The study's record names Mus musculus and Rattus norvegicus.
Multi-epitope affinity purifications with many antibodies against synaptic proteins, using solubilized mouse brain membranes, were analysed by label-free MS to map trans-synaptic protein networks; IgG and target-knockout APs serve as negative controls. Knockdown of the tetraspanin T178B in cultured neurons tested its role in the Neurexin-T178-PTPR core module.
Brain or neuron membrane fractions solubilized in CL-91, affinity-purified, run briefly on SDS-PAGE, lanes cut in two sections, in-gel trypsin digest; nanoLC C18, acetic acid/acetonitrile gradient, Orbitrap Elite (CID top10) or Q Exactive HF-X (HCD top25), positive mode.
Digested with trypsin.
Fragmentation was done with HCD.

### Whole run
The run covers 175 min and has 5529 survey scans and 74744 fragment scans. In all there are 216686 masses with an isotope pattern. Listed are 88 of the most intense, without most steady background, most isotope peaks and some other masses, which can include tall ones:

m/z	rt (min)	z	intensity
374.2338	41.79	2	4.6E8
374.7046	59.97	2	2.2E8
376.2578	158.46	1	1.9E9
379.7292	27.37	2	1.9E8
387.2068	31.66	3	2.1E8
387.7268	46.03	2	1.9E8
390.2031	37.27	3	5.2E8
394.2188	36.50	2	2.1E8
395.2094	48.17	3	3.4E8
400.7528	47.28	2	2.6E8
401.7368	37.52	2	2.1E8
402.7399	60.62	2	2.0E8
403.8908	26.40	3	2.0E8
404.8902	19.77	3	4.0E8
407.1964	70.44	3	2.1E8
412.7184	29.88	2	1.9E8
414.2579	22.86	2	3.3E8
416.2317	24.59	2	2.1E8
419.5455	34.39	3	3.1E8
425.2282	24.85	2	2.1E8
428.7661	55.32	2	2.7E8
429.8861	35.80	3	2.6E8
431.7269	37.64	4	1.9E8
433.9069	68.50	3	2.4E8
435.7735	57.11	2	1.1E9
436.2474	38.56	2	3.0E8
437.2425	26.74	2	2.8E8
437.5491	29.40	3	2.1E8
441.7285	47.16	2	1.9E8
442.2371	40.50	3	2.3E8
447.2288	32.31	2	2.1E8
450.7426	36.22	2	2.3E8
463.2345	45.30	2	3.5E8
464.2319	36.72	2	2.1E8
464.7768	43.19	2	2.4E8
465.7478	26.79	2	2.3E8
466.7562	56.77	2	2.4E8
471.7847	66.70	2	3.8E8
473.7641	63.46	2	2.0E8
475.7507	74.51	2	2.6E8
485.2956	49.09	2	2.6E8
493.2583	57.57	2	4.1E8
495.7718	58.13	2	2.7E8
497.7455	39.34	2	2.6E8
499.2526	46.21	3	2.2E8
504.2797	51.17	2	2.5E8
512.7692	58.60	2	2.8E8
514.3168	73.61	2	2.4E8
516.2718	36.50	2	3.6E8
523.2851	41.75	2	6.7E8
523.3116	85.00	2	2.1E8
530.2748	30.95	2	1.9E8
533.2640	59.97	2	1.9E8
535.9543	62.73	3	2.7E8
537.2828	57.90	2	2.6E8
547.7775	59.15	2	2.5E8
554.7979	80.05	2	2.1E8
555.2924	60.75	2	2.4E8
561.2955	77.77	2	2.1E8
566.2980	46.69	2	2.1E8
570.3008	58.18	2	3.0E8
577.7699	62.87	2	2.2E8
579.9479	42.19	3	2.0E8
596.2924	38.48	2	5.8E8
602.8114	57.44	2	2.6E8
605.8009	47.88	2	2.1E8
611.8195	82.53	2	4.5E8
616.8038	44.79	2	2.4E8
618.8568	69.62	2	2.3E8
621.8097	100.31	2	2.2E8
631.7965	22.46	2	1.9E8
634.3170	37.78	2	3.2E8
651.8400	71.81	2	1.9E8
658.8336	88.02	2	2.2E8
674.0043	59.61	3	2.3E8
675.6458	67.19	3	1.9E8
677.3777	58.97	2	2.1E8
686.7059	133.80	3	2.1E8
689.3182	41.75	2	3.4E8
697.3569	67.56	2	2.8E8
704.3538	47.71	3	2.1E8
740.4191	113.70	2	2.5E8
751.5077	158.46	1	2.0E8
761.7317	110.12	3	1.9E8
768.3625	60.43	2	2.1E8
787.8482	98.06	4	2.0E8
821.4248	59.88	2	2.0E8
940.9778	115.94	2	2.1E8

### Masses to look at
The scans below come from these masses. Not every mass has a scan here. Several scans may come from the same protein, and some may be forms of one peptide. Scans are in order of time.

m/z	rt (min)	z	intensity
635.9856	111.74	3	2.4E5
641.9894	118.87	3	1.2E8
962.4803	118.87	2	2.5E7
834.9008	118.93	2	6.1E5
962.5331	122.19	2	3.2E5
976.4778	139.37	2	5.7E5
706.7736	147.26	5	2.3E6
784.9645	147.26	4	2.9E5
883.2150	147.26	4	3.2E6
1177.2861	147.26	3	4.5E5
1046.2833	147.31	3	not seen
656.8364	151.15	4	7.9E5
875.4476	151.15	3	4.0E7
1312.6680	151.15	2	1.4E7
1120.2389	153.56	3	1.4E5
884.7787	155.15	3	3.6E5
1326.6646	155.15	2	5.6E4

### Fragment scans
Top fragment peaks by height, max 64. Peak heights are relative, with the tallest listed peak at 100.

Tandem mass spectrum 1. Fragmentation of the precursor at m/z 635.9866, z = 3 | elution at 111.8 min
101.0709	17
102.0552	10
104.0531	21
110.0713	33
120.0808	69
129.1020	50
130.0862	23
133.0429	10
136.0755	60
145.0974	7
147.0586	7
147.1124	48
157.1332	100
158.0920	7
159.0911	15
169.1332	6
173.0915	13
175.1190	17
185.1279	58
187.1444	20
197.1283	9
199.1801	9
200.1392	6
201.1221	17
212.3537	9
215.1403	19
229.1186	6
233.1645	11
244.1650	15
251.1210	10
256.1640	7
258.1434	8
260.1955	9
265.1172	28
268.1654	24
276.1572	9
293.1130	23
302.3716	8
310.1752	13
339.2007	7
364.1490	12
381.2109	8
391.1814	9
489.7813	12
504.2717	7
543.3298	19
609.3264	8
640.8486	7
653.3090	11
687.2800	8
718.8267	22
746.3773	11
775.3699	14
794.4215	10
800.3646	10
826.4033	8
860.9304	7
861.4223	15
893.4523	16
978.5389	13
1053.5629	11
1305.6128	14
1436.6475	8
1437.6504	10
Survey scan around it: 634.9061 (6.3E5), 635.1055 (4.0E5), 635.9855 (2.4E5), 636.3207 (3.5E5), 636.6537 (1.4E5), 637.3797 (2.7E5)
Ion assignments: 147.1124 (y1 +K), 310.1752 (y2 +Y), 381.2109 (y3 +A), 609.3264 (y5 +DI), 746.3773 (y6 +H), 893.4523 (y7 +F), 1305.6128 (y11), 653.3090 (y11++), 1436.6475 (y12 +M), 718.8267 (y12++), 775.3699 (y13++ +L), 861.4223 (y15++ +AT), 185.1279 (b2 +AI), 256.1640 (b3 +A), 129.1020 (y1-H2O), 130.0862 (y1-NH3), 339.2007 (b4-H2O), 157.1332 (a2), 145.0974 (int(AT-CO)), 173.0915 (int(AT)), 187.1444 (int(TL-CO)), 197.1283 (int(TL-H2O)), 201.1221 (int(EV-CO)), 215.1403 (int(TL)), 229.1186 (int(EV)), 102.0552 (imm(E)), 104.0531 (imm(M)), 110.0713 (imm(H)), 120.0808 (imm(F)), 136.0755 (imm(Y)), 1437.6504 (y12 iso1)
Peptide: AIATLMS(-18.01)DEVFHDIAYK (prob. 35%) / AIATLMSD(-18.01)EVFHDIAYK (prob. 30%) / AIATLMSDE(-18.01)VFHDIAYK (prob. 20%)
These differ only in where the modification sits.
From: Electrogenic sodium bicarbonate cotransporter 1 (Slc4a4, O88343)

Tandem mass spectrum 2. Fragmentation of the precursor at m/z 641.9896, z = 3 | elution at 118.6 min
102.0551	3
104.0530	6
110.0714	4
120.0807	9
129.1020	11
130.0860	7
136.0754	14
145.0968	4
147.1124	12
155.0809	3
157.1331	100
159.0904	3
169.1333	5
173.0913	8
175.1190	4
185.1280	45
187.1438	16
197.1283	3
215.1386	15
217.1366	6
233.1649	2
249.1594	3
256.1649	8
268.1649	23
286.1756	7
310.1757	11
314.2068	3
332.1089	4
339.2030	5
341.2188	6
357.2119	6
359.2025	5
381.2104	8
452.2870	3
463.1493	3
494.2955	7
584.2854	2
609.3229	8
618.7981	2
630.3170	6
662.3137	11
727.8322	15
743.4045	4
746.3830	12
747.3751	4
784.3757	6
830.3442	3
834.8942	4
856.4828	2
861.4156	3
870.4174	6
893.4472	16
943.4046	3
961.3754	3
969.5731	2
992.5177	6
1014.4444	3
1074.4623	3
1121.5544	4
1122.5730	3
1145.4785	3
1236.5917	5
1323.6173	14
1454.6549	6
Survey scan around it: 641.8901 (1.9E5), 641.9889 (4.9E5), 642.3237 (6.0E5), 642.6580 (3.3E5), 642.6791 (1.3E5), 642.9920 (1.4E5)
Ion assignments: 147.1124 (y1 +K), 310.1757 (y2 +Y), 381.2104 (y3 +A), 494.2955 (y4 +I), 609.3229 (y5 +D), 746.3830 (y6 +H), 893.4472 (y7 +F), 992.5177 (y8 +V), 1121.5544 (y9 +E), 1236.5917 (y10 +D), 618.7981 (y10++), 1323.6173 (y11 +S), 662.3137 (y11++), 1454.6549 (y12 +M), 727.8322 (y12++), 784.3757 (y13++ +L), 834.8942 (y14++ +T), 870.4174 (y15++ +A), 185.1280 (b2 +AI), 256.1649 (b3 +A), 357.2119 (b4 +T), 129.1020 (y1-H2O), 130.0860 (y1-NH3), 861.4156 (y15-H2O++), 339.2030 (b4-H2O), 452.2870 (b5-H2O), 157.1331 (a2), 145.0968 (int(AT-CO)), 155.0809 (int(AT-H2O)), 173.0913 (int(AT)), 187.1438 (int(TL-CO)), 197.1283 (int(TL-H2O)), 215.1386 (int(TL)), 268.1649 (int(IAT-H2O)), 286.1756 (int(IAT)), 332.1089 (int(SDE)), 463.1493 (int(MSDE)), 102.0551 (imm(E)), 104.0530 (imm(M)), 110.0714 (imm(H)), 120.0807 (imm(F)), 136.0754 (imm(Y)), 747.3751 (y6 iso1), 1122.5730 (y9 iso1)
Peptide: AIATLMSDEVFHDIAYK (prob. 99%)
From: Electrogenic sodium bicarbonate cotransporter 1 (Slc4a4, O88343)

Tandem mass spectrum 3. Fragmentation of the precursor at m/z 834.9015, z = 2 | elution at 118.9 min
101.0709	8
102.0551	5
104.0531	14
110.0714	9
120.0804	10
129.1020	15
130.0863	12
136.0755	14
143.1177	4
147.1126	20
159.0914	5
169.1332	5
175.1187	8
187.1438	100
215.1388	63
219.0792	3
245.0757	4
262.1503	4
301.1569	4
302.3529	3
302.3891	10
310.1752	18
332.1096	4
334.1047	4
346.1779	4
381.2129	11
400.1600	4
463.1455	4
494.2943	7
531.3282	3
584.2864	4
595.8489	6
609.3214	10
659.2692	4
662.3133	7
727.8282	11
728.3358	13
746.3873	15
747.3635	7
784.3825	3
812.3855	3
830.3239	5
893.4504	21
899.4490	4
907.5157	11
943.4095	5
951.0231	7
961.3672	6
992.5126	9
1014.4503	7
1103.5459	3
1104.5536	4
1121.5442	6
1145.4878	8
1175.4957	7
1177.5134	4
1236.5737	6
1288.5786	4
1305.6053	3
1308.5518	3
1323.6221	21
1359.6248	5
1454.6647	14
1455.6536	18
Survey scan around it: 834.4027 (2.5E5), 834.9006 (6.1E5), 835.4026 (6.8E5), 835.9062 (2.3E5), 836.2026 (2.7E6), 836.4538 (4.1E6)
Against scan 2, this peptide measures about 255.16 Da lighter. Recurring here: scan 2's y8, y9, y10, y11, y11++, y12, y12++ and y13++.
Ion assignments: 147.1126 (y1 +K), 310.1752 (y2 +Y), 381.2129 (y3 +A), 494.2943 (y4 +I), 609.3214 (y5 +D), 746.3873 (y6 +H), 893.4504 (y7 +F), 992.5126 (y8 +V), 1121.5442 (y9 +E), 1236.5737 (y10 +D), 1323.6221 (y11 +S), 662.3133 (y11++), 1454.6647 (y12 +M), 727.8282 (y12++), 784.3825 (y13++ +L), 215.1388 (b2 +TL), 346.1779 (b3 +M), 1175.4957 (b10), 1288.5786 (b11 +I), 1359.6248 (b12 +A), 129.1020 (y1-H2O), 130.0863 (y1-NH3), 1103.5459 (y9-H2O), 1104.5536 (y9-NH3), 1305.6053 (y11-H2O), 659.2692 (b6-H2O), 187.1438 (a2), 219.0792 (int(MS)), 245.0757 (int(DE)), 332.1096 (int(SDE)), 334.1047 (int(MSD)), 400.1600 (int(FHD)), 463.1455 (int(MSDE)), 102.0551 (imm(E)), 104.0531 (imm(M)), 110.0714 (imm(H)), 120.0804 (imm(F)), 136.0755 (imm(Y)), 728.3358 (y12++ iso1), 1455.6536 (y12 iso1)
Peptide: TLMSDEVFHDIAYK (prob. 99%)
From: Electrogenic sodium bicarbonate cotransporter 1 (Slc4a4, O88343)

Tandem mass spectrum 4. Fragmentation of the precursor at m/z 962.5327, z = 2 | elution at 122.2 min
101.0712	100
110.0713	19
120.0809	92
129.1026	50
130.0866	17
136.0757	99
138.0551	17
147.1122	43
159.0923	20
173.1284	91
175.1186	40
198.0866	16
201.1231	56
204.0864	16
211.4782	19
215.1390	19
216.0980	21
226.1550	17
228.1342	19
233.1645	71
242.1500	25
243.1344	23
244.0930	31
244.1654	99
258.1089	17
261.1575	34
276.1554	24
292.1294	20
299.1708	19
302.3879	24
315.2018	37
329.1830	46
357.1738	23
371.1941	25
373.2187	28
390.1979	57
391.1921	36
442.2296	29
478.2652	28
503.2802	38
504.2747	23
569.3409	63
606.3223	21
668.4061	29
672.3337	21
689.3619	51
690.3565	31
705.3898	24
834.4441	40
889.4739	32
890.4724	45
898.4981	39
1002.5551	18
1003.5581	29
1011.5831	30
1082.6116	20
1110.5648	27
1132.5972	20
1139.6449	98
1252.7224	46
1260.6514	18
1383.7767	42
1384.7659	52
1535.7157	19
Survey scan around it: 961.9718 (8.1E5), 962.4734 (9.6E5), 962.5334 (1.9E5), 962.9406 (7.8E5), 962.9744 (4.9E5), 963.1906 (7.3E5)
Ion assignments: 175.1186 (y1 +R), 373.2187 (y3 +PT), 569.3409 (y5 +PV), 668.4061 (y6 +V), 898.4981 (y8 +TE), 1011.5831 (y9 +L), 1082.6116 (y10 +A), 1139.6449 (y11 +G), 1252.7224 (y12 +L), 1383.7767 (y13 +M), 243.1344 (b2 +LQ(+0.98)), 371.1941 (b3 +Q), 442.2296 (b4 +A), 672.3337 (b6 +VM), 215.1390 (a2), 242.1500 (int(LGA)), 299.1708 (int(QAV)), 101.0712 (imm(Q)), 1384.7659 (y13 iso1)
Peptide: LQ(+0.98)QAVMLGALTEVPVPTR (prob. 65%) / LQQ(+0.98)AVMLGALTEVPVPTR (prob. 30%)
These differ only in where the modification sits.
From: Electrogenic sodium bicarbonate cotransporter 1 (Slc4a4, O88343)

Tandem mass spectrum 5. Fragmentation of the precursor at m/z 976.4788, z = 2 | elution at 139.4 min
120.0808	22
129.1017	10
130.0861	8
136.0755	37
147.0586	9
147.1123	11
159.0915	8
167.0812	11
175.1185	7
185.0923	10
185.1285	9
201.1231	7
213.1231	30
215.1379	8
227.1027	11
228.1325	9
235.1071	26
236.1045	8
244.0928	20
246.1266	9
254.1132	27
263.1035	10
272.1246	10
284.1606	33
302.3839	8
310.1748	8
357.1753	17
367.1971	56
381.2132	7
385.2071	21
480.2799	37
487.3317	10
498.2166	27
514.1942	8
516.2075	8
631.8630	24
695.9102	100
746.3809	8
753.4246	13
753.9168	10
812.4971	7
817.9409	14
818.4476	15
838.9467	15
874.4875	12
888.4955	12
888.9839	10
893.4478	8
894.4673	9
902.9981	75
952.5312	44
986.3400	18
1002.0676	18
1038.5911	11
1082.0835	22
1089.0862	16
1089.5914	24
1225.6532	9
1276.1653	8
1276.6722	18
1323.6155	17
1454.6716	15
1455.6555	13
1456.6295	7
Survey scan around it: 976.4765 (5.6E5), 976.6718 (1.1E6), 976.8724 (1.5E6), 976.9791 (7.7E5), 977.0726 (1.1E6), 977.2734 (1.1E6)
Compared with scan 2, the neutral mass is about 28.00 Da heavier. Shared peaks include scan 2's y1, y2, y3, y6, y7 and y11. Shifted by that mass: scan 2's b2 to 213.1231, b3 to 284.1606, b4 to 385.2071.
Ion assignments: 147.1123 (y1 +K), 310.1748 (y2 +Y), 381.2132 (y3 +A), 746.3809 (y6 +HDI), 893.4478 (y7 +F), 1323.6155 (y11), 213.1231 (b2 +(+27.99)-AI), 284.1606 (b3 +A), 385.2071 (b4 +T), 129.1017 (y1-H2O), 130.0861 (y1-NH3), 367.1971 (b4-H2O), 480.2799 (b5-H2O), 185.1285 (a2), 120.0808 (imm(F)), 136.0755 (imm(Y))
Peptide: (+27.99)-AIATLMSDEVFHDIAYK (prob. 85%) / another sequence or form (prob. 15%)
From: Electrogenic sodium bicarbonate cotransporter 1 (Slc4a4, O88343)

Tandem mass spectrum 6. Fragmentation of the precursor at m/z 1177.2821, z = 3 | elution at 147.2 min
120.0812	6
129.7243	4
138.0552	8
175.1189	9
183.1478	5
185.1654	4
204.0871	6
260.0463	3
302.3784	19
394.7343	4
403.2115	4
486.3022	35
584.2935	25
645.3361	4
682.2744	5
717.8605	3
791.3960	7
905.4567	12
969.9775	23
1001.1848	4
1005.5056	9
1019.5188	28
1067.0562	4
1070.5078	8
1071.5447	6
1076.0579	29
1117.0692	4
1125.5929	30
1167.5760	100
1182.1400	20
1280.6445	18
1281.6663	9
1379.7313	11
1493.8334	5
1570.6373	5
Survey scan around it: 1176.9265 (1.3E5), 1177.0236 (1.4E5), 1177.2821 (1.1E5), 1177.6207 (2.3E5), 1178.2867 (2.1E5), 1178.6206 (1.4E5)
Ion assignments: 175.1189 (y1 +R), 486.3022 (y4 +PTI), 1070.5078 (y9), 1167.5760 (y10 +P), 584.2935 (y10++), 1280.6445 (y11 +L), 1379.7313 (y12 +V), 717.8605 (b13++), 791.3960 (b14++ +F), 905.4567 (b16++ +LD), 969.9775 (b17++ +E), 1019.5188 (b18++ +V), 1076.0579 (b19++ +I), 1125.5929 (b20++ +V), 1182.1400 (b21++ +L), 1067.0562 (b19-H2O++), 1117.0692 (b20-NH3++), 682.2744 (int(PPGEWD)), 120.0812 (imm(F)), 1281.6663 (y11 iso1)
Peptide: AKDRHDLIAGIDEFLDEVIVLPPGEWDPTIR (prob. 90%)
From: Electrogenic sodium bicarbonate cotransporter 1 (Slc4a4, O88343)

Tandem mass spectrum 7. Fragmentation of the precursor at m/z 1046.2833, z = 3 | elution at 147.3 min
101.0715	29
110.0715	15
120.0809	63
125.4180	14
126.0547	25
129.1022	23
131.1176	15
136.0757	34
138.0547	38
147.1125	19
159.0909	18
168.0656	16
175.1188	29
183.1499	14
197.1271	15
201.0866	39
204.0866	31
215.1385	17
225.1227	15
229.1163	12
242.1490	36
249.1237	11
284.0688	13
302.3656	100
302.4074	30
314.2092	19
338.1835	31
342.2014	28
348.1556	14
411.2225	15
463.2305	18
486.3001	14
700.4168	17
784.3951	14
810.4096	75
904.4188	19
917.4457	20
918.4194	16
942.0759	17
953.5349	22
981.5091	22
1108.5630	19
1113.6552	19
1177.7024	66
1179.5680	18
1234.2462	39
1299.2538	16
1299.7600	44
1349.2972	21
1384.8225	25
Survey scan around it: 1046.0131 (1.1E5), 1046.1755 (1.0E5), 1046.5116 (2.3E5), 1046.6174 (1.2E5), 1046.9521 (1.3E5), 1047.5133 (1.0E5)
Ion assignments: 147.1125 (y1 +K), 215.1385 (y4++ +PKG), 486.3001 (y5 +G), 1299.2538 (y24++), 242.1490 (b2 +LQ), 129.1022 (y1-H2O), 225.1227 (b2-NH3), 101.0715 (imm(Q)), 120.0809 (imm(F)), 1299.7600 (y24++ iso1)
Peptide: LQQAVMLGALTEVPVPTRFLFILLGPKGK (prob. 60%) / another sequence or form (prob. 40%)
From: Electrogenic sodium bicarbonate cotransporter 1 (Slc4a4, O88343), if the peptide is right

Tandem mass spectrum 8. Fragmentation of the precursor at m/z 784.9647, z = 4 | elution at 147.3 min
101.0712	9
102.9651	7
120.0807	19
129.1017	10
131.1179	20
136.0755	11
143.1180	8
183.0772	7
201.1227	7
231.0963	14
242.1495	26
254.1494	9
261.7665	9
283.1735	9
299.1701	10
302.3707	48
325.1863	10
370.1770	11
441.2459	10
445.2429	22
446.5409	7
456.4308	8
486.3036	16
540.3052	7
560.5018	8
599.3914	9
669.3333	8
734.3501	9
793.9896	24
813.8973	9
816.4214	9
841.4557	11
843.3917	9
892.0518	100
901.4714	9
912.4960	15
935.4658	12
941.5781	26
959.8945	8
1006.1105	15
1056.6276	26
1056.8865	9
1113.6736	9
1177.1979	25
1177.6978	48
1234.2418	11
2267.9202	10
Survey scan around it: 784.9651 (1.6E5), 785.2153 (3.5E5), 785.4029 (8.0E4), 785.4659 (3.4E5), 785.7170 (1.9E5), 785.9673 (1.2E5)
Ion assignments: 486.3036 (y5), 599.3914 (y6 +L), 793.9896 (y14++), 892.0518 (y16++ +PV), 941.5781 (y17++ +V), 1006.1105 (y18++ +E), 1056.6276 (y19++ +T), 1177.1979 (y22++ +GAL), 242.1495 (b2 +LQ), 441.2459 (b4 +QA), 540.3052 (b5 +V), 841.4557 (b8 +MLG), 912.4960 (b9 +A), 129.1017 (y1-H2O), 231.0963 (int(TE)), 283.1735 (int(GPK)), 299.1701 (int(QAV)), 101.0712 (imm(Q)), 120.0807 (imm(F)), 1177.6978 (y22++ iso1)
Peptide: LQQAVMLGALTEVPVPTRFLFILLGPKGK (prob. 90%)
From: Electrogenic sodium bicarbonate cotransporter 1 (Slc4a4, O88343)

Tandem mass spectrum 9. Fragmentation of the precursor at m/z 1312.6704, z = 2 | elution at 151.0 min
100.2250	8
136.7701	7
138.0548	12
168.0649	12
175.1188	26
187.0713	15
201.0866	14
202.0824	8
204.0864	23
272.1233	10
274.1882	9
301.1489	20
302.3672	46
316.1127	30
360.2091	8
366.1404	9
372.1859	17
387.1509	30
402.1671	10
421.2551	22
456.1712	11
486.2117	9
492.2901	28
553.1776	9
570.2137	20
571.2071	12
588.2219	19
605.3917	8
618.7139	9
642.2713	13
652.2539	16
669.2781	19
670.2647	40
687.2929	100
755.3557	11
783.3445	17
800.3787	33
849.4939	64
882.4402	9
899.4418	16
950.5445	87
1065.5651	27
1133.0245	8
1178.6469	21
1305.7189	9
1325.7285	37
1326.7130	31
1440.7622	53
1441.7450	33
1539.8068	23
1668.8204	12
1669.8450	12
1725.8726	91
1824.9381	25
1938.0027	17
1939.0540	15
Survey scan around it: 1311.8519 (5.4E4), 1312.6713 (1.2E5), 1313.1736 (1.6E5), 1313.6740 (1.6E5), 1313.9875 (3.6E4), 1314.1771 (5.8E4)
Ion assignments: 175.1188 (y1 +R), 274.1882 (y2 +V), 421.2551 (y3 +F), 492.2901 (y4 +A), 849.4939 (y7 +PFI), 950.5445 (y8 +T), 1065.5651 (y9 +D), 1178.6469 (y10 +L), 1325.7285 (y11 +F), 1440.7622 (y12 +D), 1539.8068 (y13 +V), 1668.8204 (y14 +E), 1725.8726 (y15 +G), 1824.9381 (y16 +V), 1938.0027 (y17 +L), 187.0713 (b2 +DA), 316.1127 (b3 +E), 387.1509 (b4 +A), 588.2219 (b6 +SN), 687.2929 (b7 +V), 800.3787 (b8 +L), 899.4418 (b9 +V), 456.1712 (b5-H2O), 570.2137 (b6-H2O), 571.2071 (b6-NH3), 669.2781 (b7-H2O), 670.2647 (b7-NH3), 783.3445 (b8-NH3), 201.0866 (int(AE)), 202.0824 (int(SN)), 272.1233 (int(AEA)), 301.1489 (int(SNV)), 372.1859 (int(ASNV)), 402.1671 (int(EASN)), 1326.7130 (y11 iso1), 1441.7450 (y12 iso1), 1669.8450 (y14 iso1)
Peptide: DAEASNVLVGEVDFLDTPFIAFVR (prob. 99%)
From: Electrogenic sodium bicarbonate cotransporter 1 (Slc4a4, O88343)

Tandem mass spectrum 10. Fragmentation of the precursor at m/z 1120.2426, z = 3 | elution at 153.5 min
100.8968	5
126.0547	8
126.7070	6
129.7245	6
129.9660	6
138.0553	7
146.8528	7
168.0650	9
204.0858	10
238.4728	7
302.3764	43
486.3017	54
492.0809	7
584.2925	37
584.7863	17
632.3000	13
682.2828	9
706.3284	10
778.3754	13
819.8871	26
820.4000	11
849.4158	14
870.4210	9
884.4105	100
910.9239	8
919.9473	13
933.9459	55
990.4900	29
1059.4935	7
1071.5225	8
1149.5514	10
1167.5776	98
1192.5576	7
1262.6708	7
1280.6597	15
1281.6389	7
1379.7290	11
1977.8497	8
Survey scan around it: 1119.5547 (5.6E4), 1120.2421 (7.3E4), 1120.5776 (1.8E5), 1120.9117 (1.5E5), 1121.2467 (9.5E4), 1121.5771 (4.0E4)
Ion assignments: 486.3017 (y4), 1167.5776 (y10), 584.2925 (y10++), 1280.6597 (y11 +L), 1379.7290 (y12 +V), 778.3754 (b6), 849.4158 (b7 +A), 632.3000 (b11++), 819.8871 (b14++ +FLD), 884.4105 (b15++ +E), 933.9459 (b16++ +V), 990.4900 (b17++ +I), 682.2828 (int(PPGEWD)), 584.7863 (y10++ iso1), 820.4000 (b14++ iso1)
Peptide: (+27.99)-DRHDLIAGIDEFLDEVIVLPPGEWDPTIR (prob. 25%) / another sequence or form (prob. 75%)
From: Electrogenic sodium bicarbonate cotransporter 1 (Slc4a4, O88343), if the peptide is right

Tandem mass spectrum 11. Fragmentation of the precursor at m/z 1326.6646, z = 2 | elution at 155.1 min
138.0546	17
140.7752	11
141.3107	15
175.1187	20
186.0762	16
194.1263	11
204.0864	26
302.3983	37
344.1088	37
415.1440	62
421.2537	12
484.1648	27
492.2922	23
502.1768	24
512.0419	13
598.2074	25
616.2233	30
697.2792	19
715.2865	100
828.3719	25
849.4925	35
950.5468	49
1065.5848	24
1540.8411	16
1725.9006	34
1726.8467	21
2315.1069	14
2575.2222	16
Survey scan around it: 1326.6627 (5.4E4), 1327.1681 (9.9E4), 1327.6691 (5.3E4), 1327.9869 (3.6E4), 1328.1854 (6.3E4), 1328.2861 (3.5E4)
Compared with scan 9, this peptide measures about 27.99 Da heavier. Recurring here: scan 9's y1, y3, y4, y7, y8, y9 and y15. Moved by the same mass: scan 9's b3 to 344.1088, b4 to 415.1440, b6 to 616.2233, b7 to 715.2865, b8 to 828.3719.
Ion assignments: 175.1187 (y1 +R), 421.2537 (y3 +FV), 492.2922 (y4 +A), 849.4925 (y7 +PFI), 950.5468 (y8 +T), 1065.5848 (y9 +D), 1725.9006 (y15), 344.1088 (b3 +(+27.99)-DAE), 415.1440 (b4 +A), 502.1768 (b5 +S), 616.2233 (b6 +N), 715.2865 (b7 +V), 828.3719 (b8 +L), 484.1648 (b5-H2O), 598.2074 (b6-H2O), 697.2792 (b7-H2O)
Peptide: (+27.99)-DAEASNVLVGEVDFLDTPFIAFVR (prob. 90%)
From: Electrogenic sodium bicarbonate cotransporter 1 (Slc4a4, O88343)

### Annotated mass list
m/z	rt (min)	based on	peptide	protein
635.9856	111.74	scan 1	AIATLMS(-18.01)DEVFHDIAYK (site uncertain)	Slc4a4
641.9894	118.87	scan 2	AIATLMSDEVFHDIAYK	Slc4a4
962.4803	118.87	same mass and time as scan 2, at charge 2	AIATLMSDEVFHDIAYK	Slc4a4
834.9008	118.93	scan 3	TLMSDEVFHDIAYK	Slc4a4
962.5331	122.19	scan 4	LQ(+0.98)QAVMLGALTEVPVPTR (site uncertain)	Slc4a4
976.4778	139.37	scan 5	(+27.99)-AIATLMSDEVFHDIAYK	Slc4a4
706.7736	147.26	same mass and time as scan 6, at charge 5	AKDRHDLIAGIDEFLDEVIVLPPGEWDPTIR	Slc4a4
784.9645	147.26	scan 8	LQQAVMLGALTEVPVPTRFLFILLGPKGK	Slc4a4
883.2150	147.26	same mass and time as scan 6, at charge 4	AKDRHDLIAGIDEFLDEVIVLPPGEWDPTIR	Slc4a4
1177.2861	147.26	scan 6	AKDRHDLIAGIDEFLDEVIVLPPGEWDPTIR	Slc4a4
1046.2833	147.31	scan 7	LQQAVMLGALTEVPVPTRFLFILLGPKGK (uncertain)	Slc4a4, if the peptide is right
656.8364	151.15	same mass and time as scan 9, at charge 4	DAEASNVLVGEVDFLDTPFIAFVR	Slc4a4
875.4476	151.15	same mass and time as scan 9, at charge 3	DAEASNVLVGEVDFLDTPFIAFVR	Slc4a4
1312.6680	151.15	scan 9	DAEASNVLVGEVDFLDTPFIAFVR	Slc4a4
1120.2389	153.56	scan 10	(+27.99)-DRHDLIAGIDEFLDEVIVLPPGEWDPTIR (only a guess)	Slc4a4, if the peptide is right
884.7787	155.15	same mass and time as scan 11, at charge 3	(+27.99)-DAEASNVLVGEVDFLDTPFIAFVR	Slc4a4
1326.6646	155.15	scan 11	(+27.99)-DAEASNVLVGEVDFLDTPFIAFVR	Slc4a4

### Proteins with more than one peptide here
- Scans 1, 2, 3, 4, 5, 6, 8, 9 and 11: 6 peptides of Electrogenic sodium bicarbonate cotransporter 1 (Slc4a4, O88343). These scans cover residues 281-333 and 343-390 of its 1079 residues. Scans 7 and 10 may belong here too.